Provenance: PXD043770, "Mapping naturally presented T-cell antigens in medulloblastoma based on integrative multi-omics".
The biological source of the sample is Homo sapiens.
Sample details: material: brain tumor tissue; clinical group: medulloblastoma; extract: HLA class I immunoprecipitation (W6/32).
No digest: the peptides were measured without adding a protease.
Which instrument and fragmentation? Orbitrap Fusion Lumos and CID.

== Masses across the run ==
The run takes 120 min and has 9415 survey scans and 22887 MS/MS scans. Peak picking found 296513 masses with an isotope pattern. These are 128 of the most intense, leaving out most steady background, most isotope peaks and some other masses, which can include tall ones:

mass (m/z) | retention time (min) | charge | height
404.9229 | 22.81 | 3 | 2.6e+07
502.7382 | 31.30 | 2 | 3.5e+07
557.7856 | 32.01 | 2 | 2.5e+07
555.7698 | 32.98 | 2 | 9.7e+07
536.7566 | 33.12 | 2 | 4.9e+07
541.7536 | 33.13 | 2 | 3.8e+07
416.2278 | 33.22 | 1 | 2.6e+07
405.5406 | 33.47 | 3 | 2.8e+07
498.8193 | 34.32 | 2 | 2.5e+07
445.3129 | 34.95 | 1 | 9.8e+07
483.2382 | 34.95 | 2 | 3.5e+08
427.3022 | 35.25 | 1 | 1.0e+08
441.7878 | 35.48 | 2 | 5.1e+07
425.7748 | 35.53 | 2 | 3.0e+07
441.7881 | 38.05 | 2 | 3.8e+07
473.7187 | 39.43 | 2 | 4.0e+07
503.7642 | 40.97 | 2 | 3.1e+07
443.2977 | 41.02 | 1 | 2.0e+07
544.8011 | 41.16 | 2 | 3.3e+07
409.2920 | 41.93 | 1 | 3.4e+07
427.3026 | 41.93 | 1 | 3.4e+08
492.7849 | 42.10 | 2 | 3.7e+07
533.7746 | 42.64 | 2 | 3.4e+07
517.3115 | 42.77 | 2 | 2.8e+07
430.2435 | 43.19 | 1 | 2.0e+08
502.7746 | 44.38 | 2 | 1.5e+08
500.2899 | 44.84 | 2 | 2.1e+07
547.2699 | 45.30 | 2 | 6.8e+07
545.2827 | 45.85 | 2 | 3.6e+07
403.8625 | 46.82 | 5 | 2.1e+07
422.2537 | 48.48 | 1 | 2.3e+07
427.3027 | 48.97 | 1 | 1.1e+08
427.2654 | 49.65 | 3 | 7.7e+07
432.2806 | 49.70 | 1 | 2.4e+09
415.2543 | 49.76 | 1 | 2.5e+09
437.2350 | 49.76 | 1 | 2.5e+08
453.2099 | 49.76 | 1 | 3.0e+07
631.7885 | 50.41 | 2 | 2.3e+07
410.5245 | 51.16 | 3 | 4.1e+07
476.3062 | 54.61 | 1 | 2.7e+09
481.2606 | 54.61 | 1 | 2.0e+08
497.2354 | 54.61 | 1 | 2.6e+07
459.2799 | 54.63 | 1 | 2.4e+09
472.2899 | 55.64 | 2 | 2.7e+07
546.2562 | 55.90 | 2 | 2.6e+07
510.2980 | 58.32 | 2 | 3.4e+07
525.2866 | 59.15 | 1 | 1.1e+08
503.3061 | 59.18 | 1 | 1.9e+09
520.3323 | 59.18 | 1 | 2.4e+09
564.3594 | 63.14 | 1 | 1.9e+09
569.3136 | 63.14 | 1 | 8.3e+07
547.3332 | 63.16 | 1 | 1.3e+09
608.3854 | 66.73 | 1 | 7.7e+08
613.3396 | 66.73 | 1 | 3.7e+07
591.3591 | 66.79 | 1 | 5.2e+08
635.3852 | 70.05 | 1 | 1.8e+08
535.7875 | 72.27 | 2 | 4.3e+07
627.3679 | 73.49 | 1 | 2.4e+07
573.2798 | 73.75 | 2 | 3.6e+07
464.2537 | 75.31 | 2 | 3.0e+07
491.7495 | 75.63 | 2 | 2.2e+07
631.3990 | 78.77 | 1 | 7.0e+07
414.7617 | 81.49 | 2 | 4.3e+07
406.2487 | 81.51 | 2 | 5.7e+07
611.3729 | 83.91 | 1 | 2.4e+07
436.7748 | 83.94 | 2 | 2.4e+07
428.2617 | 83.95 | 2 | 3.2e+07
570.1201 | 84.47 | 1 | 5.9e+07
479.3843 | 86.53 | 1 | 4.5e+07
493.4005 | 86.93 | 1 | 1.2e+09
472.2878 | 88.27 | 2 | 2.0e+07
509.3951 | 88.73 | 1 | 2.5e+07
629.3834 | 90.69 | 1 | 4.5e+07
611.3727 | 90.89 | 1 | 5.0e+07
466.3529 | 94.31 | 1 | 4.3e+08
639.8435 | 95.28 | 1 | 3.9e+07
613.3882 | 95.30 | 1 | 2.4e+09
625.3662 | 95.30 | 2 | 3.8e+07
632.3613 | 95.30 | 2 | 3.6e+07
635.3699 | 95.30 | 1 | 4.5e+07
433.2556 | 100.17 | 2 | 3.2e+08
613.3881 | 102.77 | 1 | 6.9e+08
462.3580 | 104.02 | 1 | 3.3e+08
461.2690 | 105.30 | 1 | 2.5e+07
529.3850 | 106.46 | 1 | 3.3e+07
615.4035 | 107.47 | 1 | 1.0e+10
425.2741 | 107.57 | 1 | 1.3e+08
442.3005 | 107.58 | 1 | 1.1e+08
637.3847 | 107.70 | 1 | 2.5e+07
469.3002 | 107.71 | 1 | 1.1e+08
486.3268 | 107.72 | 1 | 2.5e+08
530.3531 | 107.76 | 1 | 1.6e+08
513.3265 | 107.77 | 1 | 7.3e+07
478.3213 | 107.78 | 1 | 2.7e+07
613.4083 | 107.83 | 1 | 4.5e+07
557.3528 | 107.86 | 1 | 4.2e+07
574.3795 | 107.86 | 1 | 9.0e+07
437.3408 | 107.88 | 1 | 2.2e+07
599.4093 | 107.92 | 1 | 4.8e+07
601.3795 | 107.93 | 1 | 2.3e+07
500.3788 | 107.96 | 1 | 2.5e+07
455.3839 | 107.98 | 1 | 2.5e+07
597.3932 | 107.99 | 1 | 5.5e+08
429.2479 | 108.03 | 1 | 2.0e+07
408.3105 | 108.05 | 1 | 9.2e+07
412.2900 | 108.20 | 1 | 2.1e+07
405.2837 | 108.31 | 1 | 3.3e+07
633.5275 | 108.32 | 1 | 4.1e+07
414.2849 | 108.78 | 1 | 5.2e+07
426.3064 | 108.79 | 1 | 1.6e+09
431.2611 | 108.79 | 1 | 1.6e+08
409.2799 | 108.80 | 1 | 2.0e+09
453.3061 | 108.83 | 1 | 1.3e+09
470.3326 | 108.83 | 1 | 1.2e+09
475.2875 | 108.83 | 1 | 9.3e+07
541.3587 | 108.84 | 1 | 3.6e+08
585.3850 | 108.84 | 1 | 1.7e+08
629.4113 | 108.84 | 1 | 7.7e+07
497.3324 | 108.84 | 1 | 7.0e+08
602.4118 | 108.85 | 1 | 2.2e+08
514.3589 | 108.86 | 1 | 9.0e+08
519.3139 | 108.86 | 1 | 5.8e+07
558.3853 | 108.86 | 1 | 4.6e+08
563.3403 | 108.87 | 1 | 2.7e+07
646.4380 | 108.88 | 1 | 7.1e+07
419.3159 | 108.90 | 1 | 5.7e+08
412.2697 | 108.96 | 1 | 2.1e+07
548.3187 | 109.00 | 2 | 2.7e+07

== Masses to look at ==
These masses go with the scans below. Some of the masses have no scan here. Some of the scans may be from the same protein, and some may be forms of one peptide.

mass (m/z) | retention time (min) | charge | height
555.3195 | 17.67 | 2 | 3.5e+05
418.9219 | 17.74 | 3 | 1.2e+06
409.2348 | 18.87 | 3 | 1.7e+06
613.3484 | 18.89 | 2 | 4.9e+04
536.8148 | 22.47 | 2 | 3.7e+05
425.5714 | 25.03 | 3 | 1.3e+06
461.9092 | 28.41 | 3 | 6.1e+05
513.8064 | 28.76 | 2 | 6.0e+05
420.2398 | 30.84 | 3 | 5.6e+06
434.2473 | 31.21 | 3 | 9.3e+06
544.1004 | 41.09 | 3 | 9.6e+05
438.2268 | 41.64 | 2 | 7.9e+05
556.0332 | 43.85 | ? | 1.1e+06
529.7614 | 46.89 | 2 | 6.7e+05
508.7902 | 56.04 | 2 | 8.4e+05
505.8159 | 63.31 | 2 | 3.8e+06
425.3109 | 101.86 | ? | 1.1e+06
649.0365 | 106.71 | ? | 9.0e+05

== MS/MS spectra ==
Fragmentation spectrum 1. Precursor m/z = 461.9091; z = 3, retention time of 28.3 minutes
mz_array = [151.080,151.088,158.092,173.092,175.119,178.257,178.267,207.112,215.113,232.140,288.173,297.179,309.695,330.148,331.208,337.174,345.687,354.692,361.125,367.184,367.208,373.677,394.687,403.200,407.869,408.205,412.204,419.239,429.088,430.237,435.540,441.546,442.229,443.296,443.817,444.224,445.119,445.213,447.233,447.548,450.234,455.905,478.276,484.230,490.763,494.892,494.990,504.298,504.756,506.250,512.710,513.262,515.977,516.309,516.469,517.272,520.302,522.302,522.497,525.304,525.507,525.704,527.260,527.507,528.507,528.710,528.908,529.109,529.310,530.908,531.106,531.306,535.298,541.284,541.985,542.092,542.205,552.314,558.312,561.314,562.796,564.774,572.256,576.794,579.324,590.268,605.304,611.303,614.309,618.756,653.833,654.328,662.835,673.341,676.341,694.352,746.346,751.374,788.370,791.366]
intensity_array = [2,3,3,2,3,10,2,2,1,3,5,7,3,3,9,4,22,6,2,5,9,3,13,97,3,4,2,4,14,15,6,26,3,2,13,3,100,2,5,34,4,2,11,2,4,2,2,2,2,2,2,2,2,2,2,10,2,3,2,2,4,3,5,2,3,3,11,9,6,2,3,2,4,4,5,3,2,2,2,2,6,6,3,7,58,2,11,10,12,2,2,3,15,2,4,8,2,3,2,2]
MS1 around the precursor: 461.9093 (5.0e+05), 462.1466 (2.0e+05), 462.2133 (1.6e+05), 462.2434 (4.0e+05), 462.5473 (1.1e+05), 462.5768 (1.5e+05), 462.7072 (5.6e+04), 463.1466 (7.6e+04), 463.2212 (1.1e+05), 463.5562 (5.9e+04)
Peak assignments: y1 +R = 175.119 | y2 +G = 232.140 | y3 +V = 331.208 | y4 +F = 478.276 | y5 +T = 579.324 | y6 +D = 694.352 | y9^2+ +YRD = 564.774 | y10^2+ +V = 614.309 | b3 +RVY = 419.239 | b4^2+ +R = 288.173 | b5^2+ +D = 345.687 | b6^2+ +D = 403.200 | b8^2+ +TF = 527.260 | b9^2+ +V = 576.794 | b10^2+ +G = 605.304 | y1-NH3 = 158.092 | y2-NH3 = 215.113 | y5-H2O = 561.314 | y6-H2O = 676.341 | y7-H2O = 791.366 | b4-NH3 = 558.312 | b5-NH3 = 673.341 | b5-NH3^2+ = 337.174 | b6-NH3 = 788.370 | b6-NH3^2+ = 394.687 | b7-NH3^2+ = 445.213 | precursor-H2O^3+ = 455.905
Best candidate: RVYRDDTFVGR
Conf.: confident
From: NHS-like protein 3 (NHSL3, Q9P206)

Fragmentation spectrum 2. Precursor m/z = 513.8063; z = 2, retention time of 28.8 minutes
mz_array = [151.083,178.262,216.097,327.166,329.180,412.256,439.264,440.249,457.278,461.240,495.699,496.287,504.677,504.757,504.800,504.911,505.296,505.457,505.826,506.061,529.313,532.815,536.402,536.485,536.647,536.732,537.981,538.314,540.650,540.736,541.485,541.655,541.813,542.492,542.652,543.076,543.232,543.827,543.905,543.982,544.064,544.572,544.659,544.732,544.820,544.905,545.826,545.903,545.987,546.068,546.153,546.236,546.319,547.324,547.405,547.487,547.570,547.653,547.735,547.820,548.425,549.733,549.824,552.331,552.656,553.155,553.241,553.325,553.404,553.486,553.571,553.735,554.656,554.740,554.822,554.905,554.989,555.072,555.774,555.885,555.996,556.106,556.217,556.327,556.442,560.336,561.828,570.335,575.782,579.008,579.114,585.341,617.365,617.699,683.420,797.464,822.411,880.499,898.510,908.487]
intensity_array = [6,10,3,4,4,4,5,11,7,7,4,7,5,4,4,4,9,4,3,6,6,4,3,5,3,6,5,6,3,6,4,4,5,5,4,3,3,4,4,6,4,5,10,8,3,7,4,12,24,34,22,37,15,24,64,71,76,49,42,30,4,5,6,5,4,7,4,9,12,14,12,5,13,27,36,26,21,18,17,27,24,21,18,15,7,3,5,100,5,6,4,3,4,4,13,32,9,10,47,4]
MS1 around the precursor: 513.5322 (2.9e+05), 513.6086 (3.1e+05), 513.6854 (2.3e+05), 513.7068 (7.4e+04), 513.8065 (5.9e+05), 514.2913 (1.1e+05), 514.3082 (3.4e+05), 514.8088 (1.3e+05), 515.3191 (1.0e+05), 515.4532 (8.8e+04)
Peak assignments: y5 = 570.335 | y6 +L = 683.420 | y7 +N = 797.464 | y8 +T = 898.510 | b4 = 457.278 | y8-H2O = 880.499 | b3-NH3 = 327.166 | b4-H2O = 439.264 | b4-NH3 = 440.249 | precursor-H2O^2+ = 504.800 | precursor-NH3^2+ = 505.296
Best candidate: KTNLPALNR
Conf.: probable
From: G-protein coupled estrogen receptor 1 (GPER1, Q99527)

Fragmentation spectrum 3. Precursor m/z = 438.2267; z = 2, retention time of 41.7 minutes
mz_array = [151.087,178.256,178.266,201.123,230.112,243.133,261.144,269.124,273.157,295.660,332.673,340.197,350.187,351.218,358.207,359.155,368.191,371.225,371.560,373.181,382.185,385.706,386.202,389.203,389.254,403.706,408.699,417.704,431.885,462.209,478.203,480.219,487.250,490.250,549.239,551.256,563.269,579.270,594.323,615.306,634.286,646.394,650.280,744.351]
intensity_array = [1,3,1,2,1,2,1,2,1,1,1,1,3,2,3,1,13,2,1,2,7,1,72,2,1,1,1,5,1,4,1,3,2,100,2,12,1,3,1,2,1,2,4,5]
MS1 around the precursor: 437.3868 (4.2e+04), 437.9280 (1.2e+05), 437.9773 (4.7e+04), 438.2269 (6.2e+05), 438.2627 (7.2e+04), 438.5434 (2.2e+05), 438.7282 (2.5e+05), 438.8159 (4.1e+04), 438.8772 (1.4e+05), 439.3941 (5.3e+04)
Peak assignments: y2 +EL = 261.144 | y3 +Q = 389.203 | y4 +T = 490.250 | b3 +SAA = 230.112 | b5 +GV = 386.202 | b6 +T = 487.250 | b7 +Q = 615.306 | b8 +E = 744.351 | y2-H2O = 243.133 | b4-H2O = 269.124 | b5-H2O = 368.191 | a5 = 358.207 | internal-VT = 201.123 | internal-TQE = 359.155
Best candidate: SAAGVTQEL
Conf.: confident
From: Gamma-aminobutyric acid receptor subunit delta (GABRD, O14764)

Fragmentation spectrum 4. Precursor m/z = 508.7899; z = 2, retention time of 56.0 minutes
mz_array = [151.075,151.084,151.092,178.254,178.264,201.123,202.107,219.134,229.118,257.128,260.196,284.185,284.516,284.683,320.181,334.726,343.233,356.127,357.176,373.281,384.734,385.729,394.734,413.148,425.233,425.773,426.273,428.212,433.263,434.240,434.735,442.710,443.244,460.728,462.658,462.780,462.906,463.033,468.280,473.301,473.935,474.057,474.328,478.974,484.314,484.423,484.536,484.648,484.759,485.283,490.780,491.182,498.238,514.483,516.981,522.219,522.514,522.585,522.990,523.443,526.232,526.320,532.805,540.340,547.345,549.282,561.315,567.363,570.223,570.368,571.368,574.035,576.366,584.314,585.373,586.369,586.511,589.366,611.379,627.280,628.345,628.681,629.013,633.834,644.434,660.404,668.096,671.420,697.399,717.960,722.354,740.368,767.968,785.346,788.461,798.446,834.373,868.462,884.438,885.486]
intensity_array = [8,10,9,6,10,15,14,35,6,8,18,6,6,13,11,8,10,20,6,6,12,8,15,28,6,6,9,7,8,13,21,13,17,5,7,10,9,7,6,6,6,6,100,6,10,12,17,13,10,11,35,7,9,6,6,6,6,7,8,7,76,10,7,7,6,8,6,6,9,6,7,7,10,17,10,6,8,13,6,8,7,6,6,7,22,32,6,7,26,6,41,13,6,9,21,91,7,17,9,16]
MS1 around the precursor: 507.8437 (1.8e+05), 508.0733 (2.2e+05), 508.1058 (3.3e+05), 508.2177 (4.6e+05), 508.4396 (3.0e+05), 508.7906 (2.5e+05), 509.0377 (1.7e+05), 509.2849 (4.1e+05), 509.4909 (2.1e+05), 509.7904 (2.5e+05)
Peak assignments: y2 +SL = 219.134 | y3 +T = 320.181 | y4 +I = 433.263 | y5 +R = 589.366 | y6 +A = 660.404 | y7 +Q = 788.461 | y7^2+ = 394.734 | b2 +DL = 229.118 | b3 +Q = 357.176 | b4 +A = 428.212 | b5 +R = 584.314 | b6 +I = 697.399 | b7 +T = 798.446 | b8^2+ +S = 443.244 | y7-H2O^2+ = 385.729 | b8-H2O^2+ = 434.240 | a2 = 201.123
Best candidate: DLQARITSL
Conf.: confident
From: Rho-associated protein kinase 1 (ROCK1, Q13464)

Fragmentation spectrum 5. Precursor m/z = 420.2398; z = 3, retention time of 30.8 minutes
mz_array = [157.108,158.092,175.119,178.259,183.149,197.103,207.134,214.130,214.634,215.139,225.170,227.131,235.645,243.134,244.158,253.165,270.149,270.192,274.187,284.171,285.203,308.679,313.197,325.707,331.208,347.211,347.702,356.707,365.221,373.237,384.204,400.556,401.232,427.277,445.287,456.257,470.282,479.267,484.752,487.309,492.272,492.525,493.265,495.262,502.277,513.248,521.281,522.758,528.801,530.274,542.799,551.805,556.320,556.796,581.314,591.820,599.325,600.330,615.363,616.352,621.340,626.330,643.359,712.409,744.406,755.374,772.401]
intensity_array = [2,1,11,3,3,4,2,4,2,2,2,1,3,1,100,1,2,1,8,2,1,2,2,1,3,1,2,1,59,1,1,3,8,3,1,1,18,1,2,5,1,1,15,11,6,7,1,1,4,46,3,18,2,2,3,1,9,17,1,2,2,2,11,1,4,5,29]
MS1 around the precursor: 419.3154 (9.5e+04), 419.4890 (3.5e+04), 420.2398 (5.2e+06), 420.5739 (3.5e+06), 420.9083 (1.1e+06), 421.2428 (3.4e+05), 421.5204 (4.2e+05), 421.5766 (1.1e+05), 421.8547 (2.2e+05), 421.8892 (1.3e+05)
Peak assignments: y1 +R = 175.119 | y2 +V = 274.187 | y4 +GR = 487.309 | y4^2+ = 244.158 | y5 +E = 616.352 | y5^2+ = 308.679 | y6^2+ +L = 365.221 | y8^2+ +ME = 495.262 | y9^2+ +I = 551.805 | b2 +RI = 270.192 | b3 +M = 401.232 | b4 +E = 530.274 | b5 +L = 643.359 | b6 +E = 772.401 | b8^2+ +GR = 493.265 | b9^2+ +V = 542.799 | y1-H2O = 157.108 | y1-NH3 = 158.092 | y3-NH3^2+ = 207.134 | y4-NH3 = 470.282 | y4-NH3^2+ = 235.645 | y5-NH3 = 599.325 | y6-NH3 = 712.409 | y6-NH3^2+ = 356.707 | b2-NH3 = 253.165 | b3-NH3 = 384.204 | b4-NH3 = 513.248 | b5-NH3 = 626.330 | b6-NH3 = 755.374 | b8-NH3^2+ = 484.752 | a3 = 373.237 | a4 = 502.277 | a5 = 615.363 | a6 = 744.406 | internal-GR = 214.130 | internal-EL-CO = 215.139 | internal-EL = 243.134 | internal-GRV = 313.197 | internal-LEGR = 456.257
Best candidate: RIMELEGRVR
Conf.: confident
From: Golgi membrane protein 1 (GOLM1, Q8NBJ4)

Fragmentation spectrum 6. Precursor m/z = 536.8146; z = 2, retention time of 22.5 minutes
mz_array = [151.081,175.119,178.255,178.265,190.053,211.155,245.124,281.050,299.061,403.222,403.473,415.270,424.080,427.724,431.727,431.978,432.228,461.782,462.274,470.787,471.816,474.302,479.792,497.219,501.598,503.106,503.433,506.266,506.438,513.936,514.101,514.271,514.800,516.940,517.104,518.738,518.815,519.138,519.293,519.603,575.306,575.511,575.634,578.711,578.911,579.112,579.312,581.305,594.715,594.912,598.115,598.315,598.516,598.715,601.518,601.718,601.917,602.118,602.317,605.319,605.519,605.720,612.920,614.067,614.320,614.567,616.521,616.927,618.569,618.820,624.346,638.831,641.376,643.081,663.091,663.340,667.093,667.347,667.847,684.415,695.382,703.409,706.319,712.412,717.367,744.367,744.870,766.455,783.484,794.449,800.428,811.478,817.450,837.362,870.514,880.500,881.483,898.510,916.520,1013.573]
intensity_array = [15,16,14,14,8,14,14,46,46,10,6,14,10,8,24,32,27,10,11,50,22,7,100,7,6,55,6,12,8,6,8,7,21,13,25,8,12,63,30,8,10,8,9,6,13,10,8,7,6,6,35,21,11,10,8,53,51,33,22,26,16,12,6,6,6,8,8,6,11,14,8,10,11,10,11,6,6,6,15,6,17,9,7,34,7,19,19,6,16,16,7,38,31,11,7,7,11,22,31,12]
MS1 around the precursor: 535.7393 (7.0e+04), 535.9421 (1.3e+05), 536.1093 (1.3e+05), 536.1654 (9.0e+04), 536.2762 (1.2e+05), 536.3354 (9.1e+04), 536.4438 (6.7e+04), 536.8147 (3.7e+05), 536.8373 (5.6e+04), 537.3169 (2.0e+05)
Peak assignments: y1 +R = 175.119 | y7 = 703.409 | y8 +N = 817.450 | y9 +V = 916.520 | b6 = 641.376 | b7 +A = 712.412 | b8 +V = 811.478 | b9 +S = 898.510 | y2-NH3 = 245.124 | y8-NH3 = 800.428 | b6-NH3 = 624.346 | b7-NH3 = 695.382 | b8-NH3 = 794.449 | b9-H2O = 880.500 | b9-NH3 = 881.483 | a7 = 684.415 | a8 = 783.484 | a9 = 870.514
Best candidate: RVNGTLAVSR
Conf.: confident
From: Protein phosphatase 1F (PPM1F, P49593)

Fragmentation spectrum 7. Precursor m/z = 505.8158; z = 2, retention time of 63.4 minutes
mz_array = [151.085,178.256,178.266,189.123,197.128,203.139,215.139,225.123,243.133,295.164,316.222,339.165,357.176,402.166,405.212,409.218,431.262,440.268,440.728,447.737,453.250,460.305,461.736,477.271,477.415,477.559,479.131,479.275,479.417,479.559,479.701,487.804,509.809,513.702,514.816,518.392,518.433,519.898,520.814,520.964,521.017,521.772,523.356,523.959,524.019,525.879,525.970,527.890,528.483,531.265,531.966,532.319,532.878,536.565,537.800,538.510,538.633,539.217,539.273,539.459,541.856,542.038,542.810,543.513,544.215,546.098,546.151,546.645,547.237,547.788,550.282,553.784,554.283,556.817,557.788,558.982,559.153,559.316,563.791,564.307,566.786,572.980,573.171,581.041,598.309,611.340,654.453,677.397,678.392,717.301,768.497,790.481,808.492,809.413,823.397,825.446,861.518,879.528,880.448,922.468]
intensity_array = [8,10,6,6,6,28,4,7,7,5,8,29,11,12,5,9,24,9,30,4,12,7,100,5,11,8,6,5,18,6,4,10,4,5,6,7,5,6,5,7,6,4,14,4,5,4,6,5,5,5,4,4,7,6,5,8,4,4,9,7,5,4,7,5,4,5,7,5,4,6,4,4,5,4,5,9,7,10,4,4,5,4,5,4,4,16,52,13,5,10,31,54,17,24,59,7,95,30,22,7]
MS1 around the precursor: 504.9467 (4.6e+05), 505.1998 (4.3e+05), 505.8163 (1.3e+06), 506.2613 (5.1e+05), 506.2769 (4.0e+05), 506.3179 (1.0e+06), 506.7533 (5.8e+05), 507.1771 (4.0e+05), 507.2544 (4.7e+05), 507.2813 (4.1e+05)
Peak assignments: y2 +AL = 203.139 | y3 +L = 316.222 | y6 +PKI = 654.453 | y7 +N = 768.497 | b2 +EL = 243.133 | b3 +N = 357.176 | b7 = 808.492 | b8 +A = 879.528 | b8^2+ = 440.268 | b2-H2O = 225.123 | b3-H2O = 339.165 | b6-H2O = 677.397 | b7-H2O = 790.481 | b8-H2O = 861.518 | b8-H2O^2+ = 431.262 | a2 = 215.139 | internal-PKILA = 523.356
Best candidate: ELNPKILAL
Conf.: confident
From: Hypoxia-inducible factor 1-alpha (HIF1A, Q16665)

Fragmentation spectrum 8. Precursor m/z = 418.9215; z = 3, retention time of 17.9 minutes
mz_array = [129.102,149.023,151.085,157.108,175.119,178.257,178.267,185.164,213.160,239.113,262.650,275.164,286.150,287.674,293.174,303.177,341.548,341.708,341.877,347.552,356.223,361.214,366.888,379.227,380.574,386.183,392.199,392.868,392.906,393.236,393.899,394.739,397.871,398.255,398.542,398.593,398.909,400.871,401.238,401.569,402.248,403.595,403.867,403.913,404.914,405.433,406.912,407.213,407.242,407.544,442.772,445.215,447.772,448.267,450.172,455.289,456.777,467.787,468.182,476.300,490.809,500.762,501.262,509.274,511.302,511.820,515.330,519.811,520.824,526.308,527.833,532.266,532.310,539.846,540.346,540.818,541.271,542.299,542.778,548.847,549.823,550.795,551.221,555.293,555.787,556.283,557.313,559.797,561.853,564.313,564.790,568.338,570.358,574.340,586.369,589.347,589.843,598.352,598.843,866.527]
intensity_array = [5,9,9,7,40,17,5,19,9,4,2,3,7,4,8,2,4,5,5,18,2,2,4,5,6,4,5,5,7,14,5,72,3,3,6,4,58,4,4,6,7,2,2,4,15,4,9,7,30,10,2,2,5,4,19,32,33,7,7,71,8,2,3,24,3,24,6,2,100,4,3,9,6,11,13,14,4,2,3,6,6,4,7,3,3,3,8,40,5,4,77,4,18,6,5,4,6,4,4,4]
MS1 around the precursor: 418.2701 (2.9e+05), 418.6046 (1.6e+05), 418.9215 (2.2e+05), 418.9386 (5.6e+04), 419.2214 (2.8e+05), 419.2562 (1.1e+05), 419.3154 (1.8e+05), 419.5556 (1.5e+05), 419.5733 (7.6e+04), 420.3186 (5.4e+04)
Peak assignments: y1 +R = 175.119 | y8^2+ = 549.823 | y8^3+ = 366.888 | b4 = 526.308 | b5^2+ +R = 341.708 | b7^2+ +LR = 476.300 | b8^2+ +E = 540.818 | y1-H2O = 157.108 | y2-H2O = 286.150 | y5-H2O^2+ = 356.223 | b7-NH3^2+ = 467.787 | b8-NH3^2+ = 532.310
Best candidate: RQQLRLRER
Conf.: probable
From: Dysbindin domain-containing protein 2 (DBNDD2, Q9BQY9)

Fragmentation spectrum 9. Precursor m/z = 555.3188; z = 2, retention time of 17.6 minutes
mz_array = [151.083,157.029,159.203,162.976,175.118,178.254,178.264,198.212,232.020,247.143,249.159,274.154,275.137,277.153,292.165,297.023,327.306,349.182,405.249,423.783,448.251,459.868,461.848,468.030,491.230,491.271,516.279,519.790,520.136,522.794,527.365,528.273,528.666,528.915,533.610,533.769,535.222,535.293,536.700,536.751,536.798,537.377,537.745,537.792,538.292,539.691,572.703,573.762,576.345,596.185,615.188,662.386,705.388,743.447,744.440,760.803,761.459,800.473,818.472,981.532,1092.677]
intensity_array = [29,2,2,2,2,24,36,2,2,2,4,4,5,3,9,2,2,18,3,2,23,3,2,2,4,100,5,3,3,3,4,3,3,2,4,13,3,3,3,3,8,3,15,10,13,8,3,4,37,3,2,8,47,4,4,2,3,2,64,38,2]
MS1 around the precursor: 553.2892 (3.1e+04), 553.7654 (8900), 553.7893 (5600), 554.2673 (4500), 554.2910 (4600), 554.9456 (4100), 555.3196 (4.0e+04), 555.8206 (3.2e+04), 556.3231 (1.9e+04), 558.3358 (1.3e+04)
Peak assignments: y1 +R = 175.118 | y3 +SS = 349.182 | y4 +V = 448.251 | y5 +K = 576.345 | y6 +E = 705.388 | y7 +I = 818.472 | y8 +Y = 981.532 | y8^2+ = 491.271 | b2 +KY = 292.165 | b3 +I = 405.249 | b5 +EK = 662.386 | b6 +V = 761.459 | b2-H2O = 274.154 | b2-NH3 = 275.137 | b4-H2O = 516.279 | b6-H2O = 743.447 | internal-YI-CO = 249.159 | internal-YI = 277.153
Best candidate: KYIEKVSSR
Conf.: confident
From: DNA replication licensing factor MCM2 (MCM2, P49736)

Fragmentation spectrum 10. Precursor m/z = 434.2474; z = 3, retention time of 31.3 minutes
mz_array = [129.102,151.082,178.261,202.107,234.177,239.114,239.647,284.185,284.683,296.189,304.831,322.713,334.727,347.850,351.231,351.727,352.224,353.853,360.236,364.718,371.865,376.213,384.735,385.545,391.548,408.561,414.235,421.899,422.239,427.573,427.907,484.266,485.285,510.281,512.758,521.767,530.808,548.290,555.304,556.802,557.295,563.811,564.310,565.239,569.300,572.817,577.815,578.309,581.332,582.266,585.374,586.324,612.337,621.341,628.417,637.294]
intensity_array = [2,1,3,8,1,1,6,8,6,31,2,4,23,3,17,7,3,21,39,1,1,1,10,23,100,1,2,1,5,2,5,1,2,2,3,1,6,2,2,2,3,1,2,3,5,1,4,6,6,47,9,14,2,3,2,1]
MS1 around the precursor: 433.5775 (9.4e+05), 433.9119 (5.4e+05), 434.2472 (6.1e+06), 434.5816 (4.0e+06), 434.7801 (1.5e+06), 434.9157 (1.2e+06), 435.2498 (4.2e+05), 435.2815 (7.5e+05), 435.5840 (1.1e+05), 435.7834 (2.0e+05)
Peak assignments: y5^2+ = 360.236 | y8^2+ +FYD = 572.817 | b4 = 582.266 | b8^2+ = 577.815 | y1-H2O = 129.102 | y5-NH3^2+ = 351.727 | y8-H2O^2+ = 563.811 | y8-NH3^2+ = 564.310 | b4-NH3 = 565.239 | b7-NH3^2+ = 512.758 | b8-NH3^2+ = 569.300
Best candidate: RFYDRRFLK
Conf.: probable
From: NADH dehydrogenase [ubiquinone] 1 beta subcomplex subunit 5, mitochondrial (NDUFB5, O43674)

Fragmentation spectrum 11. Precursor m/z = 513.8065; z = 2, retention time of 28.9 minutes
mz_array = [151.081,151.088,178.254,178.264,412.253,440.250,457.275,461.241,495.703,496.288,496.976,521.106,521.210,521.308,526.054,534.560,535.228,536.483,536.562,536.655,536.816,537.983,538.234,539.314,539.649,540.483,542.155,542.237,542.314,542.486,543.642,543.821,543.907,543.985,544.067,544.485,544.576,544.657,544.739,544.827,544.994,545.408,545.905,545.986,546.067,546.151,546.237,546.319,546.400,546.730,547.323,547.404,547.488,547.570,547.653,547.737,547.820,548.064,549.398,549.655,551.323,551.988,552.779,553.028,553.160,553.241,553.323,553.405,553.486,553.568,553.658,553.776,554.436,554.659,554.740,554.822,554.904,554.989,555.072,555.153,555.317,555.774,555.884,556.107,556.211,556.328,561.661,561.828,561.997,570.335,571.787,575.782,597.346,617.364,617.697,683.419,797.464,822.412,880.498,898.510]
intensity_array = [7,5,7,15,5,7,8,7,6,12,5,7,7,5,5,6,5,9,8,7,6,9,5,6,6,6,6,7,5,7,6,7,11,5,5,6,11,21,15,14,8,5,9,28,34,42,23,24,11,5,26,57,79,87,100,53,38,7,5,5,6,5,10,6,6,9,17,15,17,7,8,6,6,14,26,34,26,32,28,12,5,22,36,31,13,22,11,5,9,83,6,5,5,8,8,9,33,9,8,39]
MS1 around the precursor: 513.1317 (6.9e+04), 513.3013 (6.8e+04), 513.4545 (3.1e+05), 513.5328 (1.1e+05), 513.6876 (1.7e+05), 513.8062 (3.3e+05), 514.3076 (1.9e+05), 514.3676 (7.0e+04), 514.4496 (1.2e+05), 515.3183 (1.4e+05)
Same precursor as scan 2 and at about the same time. Shared peaks include scan 2's b4, y5, y6, y7 and y8.
Peak assignments: y5 = 570.335 | y6 +L = 683.419 | y7 +N = 797.464 | y8 +T = 898.510 | b4 = 457.275 | y8-H2O = 880.498 | b4-NH3 = 440.250
Best candidate: KTNLPALNR
Conf.: probable
From: G-protein coupled estrogen receptor 1 (GPER1, Q99527)

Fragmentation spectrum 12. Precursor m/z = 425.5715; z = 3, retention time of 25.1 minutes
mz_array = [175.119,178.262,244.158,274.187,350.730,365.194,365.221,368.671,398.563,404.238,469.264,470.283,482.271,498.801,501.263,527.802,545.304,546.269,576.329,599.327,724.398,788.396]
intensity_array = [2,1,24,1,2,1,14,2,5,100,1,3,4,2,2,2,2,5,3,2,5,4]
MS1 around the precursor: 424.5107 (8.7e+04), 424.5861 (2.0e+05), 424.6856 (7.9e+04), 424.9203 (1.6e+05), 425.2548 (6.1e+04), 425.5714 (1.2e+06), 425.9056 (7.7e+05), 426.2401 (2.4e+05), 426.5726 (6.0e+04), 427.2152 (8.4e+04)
Against scan 5, the neutral mass is about 16.00 Da heavier. Shared peaks include that scan's y1, y2, y4^2+ and y6^2+. Shifted by that mass, divided by the ion's charge: that scan's b4 to 546.269, b6 to 788.396, b8^2+ to 501.263.
Peak assignments: y1 +R = 175.119 | y2 +V = 274.187 | y4^2+ +GR = 244.158 | y6^2+ +LE = 365.221 | b4 = 546.269 | b6 +LE = 788.396 | b8^2+ +GR = 501.263 | y4-NH3 = 470.283 | y5-NH3 = 599.327 | b4-CH4SO = 482.271 | b6-CH4SO = 724.398 | precursor-CH4SO^3+ = 404.238
Best candidate: RIM[+15.9949]ELEGRVR
Conf.: probable
From: Golgi membrane protein 1 (GOLM1, Q8NBJ4)

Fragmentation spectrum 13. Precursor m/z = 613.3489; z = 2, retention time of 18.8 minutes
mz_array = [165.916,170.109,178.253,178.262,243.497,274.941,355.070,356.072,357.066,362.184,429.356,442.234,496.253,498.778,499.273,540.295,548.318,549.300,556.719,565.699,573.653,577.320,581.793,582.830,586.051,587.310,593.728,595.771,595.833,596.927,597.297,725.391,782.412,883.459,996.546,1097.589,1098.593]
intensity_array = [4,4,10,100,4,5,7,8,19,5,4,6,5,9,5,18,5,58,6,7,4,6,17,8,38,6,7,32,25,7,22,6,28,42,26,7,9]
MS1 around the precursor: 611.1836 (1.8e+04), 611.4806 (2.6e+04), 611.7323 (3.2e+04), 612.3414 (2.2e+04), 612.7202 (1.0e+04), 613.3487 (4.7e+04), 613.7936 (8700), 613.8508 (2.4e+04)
Peak assignments: y4 = 496.253 | y5 +T = 597.297 | y6 +K = 725.391 | y7 +G = 782.412 | y8 +T = 883.459 | y8^2+ = 442.234 | y9 +I = 996.546 | y9^2+ = 498.778 | y10 +T = 1097.589 | y10^2+ = 549.300 | y10-H2O^2+ = 540.295 | y10 iso1 = 1098.593
Best candidate: KTITGKTFSSR
Conf.: confident
From: Actin-related protein 2/3 complex subunit 2 (ARPC2, O15144)

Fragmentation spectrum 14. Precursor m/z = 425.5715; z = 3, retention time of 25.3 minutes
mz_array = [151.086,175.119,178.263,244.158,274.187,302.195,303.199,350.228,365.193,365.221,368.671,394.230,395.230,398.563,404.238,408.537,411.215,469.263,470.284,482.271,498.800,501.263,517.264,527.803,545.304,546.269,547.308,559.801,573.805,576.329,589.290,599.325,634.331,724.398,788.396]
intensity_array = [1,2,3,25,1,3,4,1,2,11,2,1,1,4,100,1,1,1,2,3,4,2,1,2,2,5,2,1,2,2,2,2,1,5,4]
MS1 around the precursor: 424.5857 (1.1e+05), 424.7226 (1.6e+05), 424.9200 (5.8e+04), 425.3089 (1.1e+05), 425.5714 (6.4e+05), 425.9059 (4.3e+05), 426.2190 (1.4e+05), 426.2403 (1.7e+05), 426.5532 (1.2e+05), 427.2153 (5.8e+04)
The same precursor as scan 12 and at about the same time. Shared peaks include that scan's b4, b6, b8^2+, y1, y2, y4^2+ and y6^2+.
Peak assignments: y1 +R = 175.119 | y2 +V = 274.187 | y4^2+ +GR = 244.158 | y6^2+ +LE = 365.221 | y9^2+ +IM[+15.9949]E = 559.801 | b4 = 546.269 | b6 +LE = 788.396 | b8^2+ +GR = 501.263 | y4-NH3 = 470.284 | y5-NH3 = 599.325 | y9-CH4SO^2+ = 527.803 | b4-CH4SO = 482.271 | b6-CH4SO = 724.398 | precursor-CH4SO^3+ = 404.238
Best candidate: RIM[+15.9949]ELEGRVR
Conf.: confident
From: Golgi membrane protein 1 (GOLM1, Q8NBJ4)

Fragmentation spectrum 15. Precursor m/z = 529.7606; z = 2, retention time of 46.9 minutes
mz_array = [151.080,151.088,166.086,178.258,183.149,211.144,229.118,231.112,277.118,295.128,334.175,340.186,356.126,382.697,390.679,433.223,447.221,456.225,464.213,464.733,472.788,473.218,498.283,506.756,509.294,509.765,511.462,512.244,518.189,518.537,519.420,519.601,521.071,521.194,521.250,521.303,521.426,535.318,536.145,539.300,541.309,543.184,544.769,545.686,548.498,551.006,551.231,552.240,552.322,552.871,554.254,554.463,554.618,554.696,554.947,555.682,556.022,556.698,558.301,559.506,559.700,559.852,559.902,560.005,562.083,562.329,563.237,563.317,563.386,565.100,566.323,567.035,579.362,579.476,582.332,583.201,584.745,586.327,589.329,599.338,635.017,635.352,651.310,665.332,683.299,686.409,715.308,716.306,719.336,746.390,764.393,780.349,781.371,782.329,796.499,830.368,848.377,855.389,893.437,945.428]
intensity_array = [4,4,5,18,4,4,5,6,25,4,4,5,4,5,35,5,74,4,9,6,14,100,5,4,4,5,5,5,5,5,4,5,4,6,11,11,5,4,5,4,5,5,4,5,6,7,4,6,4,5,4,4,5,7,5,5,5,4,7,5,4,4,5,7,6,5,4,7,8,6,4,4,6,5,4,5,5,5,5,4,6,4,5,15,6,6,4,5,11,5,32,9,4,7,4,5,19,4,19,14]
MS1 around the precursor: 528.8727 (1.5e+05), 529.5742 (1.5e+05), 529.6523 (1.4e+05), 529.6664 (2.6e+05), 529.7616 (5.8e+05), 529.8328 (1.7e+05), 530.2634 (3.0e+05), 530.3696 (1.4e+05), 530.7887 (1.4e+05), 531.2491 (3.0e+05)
Peak assignments: y1 +F = 166.086 | y2 +E = 295.128 | y6 = 719.336 | y7 +E = 848.377 | y8 +P = 945.428 | y8^2+ = 473.218 | b2 +LP = 211.144 | b3 +E = 340.186 | b7 = 764.393 | b7^2+ = 382.697 | b8 +E = 893.437 | b8^2+ = 447.221 | y2-H2O = 277.118 | y7-H2O = 830.368 | y8-H2O^2+ = 464.213 | a2 = 183.149 | precursor-NH3^2+ = 521.250 | internal-VE = 229.118 | internal-PESTH = 552.240 | internal-PESTHV = 651.310
Best candidate: LPESTHVEF
Conf.: confident
From: Schlafen family member 5 (SLFN5, Q08AF3)

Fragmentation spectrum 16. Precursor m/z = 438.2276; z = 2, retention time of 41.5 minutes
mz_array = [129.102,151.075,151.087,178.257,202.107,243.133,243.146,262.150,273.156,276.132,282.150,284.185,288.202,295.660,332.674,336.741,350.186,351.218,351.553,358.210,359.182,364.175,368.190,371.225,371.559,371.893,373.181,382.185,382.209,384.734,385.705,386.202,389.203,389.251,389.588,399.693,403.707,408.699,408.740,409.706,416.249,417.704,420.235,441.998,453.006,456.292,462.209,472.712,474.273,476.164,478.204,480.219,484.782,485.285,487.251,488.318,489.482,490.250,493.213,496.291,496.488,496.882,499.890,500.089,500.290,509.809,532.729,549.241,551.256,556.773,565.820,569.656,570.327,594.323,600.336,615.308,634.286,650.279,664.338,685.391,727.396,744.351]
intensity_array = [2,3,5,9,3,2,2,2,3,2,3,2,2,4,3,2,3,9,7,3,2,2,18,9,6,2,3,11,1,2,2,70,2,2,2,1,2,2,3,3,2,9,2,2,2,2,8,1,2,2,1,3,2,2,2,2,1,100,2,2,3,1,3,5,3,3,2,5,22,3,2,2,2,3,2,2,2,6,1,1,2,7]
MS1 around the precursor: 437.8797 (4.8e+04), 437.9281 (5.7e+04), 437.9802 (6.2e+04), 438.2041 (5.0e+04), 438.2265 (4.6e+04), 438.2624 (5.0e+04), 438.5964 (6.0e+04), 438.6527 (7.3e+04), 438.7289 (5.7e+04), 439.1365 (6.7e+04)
The same precursor as scan 3 and at about the same time. Recurring here: scan 3's b5, b6, b7, b8, y3 and y4.
Peak assignments: y3 +QEL = 389.203 | y4 +T = 490.250 | b5 = 386.202 | b6 +T = 487.251 | b7 +Q = 615.308 | b8 +E = 744.351 | y2-H2O = 243.133 | b5-H2O = 368.190 | a5 = 358.210
Best candidate: SAAGVTQEL
Conf.: probable
From: Gamma-aminobutyric acid receptor subunit delta (GABRD, O14764)

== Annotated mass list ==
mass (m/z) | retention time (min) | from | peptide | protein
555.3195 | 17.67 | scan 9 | KYIEKVSSR | MCM2
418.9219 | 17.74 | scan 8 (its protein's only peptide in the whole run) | RQQLRLRER | DBNDD2 (rests on one peptide)
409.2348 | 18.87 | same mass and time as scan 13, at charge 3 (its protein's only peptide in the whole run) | KTITGKTFSSR | ARPC2 (rests on one peptide)
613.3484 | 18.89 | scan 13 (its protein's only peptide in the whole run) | KTITGKTFSSR | ARPC2 (rests on one peptide)
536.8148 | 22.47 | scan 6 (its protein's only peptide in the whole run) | RVNGTLAVSR | PPM1F (rests on one peptide)
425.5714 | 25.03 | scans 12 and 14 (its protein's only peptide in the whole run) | RIM[+15.9949]ELEGRVR | GOLM1 (rests on one peptide)
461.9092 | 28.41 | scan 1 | RVYRDDTFVGR | NHSL3
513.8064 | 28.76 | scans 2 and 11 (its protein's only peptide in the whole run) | KTNLPALNR | GPER1 (rests on one peptide)
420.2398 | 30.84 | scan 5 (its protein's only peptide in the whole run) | RIMELEGRVR | GOLM1 (rests on one peptide)
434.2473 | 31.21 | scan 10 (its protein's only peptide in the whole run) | RFYDRRFLK | NDUFB5 (rests on one peptide)
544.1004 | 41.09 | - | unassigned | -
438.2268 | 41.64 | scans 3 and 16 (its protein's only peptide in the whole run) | SAAGVTQEL | GABRD (rests on one peptide)
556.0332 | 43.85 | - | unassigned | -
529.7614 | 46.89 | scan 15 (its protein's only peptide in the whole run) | LPESTHVEF | SLFN5 (rests on one peptide)
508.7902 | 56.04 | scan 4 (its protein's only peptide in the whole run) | DLQARITSL | ROCK1 (rests on one peptide)
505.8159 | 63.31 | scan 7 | ELNPKILAL | HIF1A
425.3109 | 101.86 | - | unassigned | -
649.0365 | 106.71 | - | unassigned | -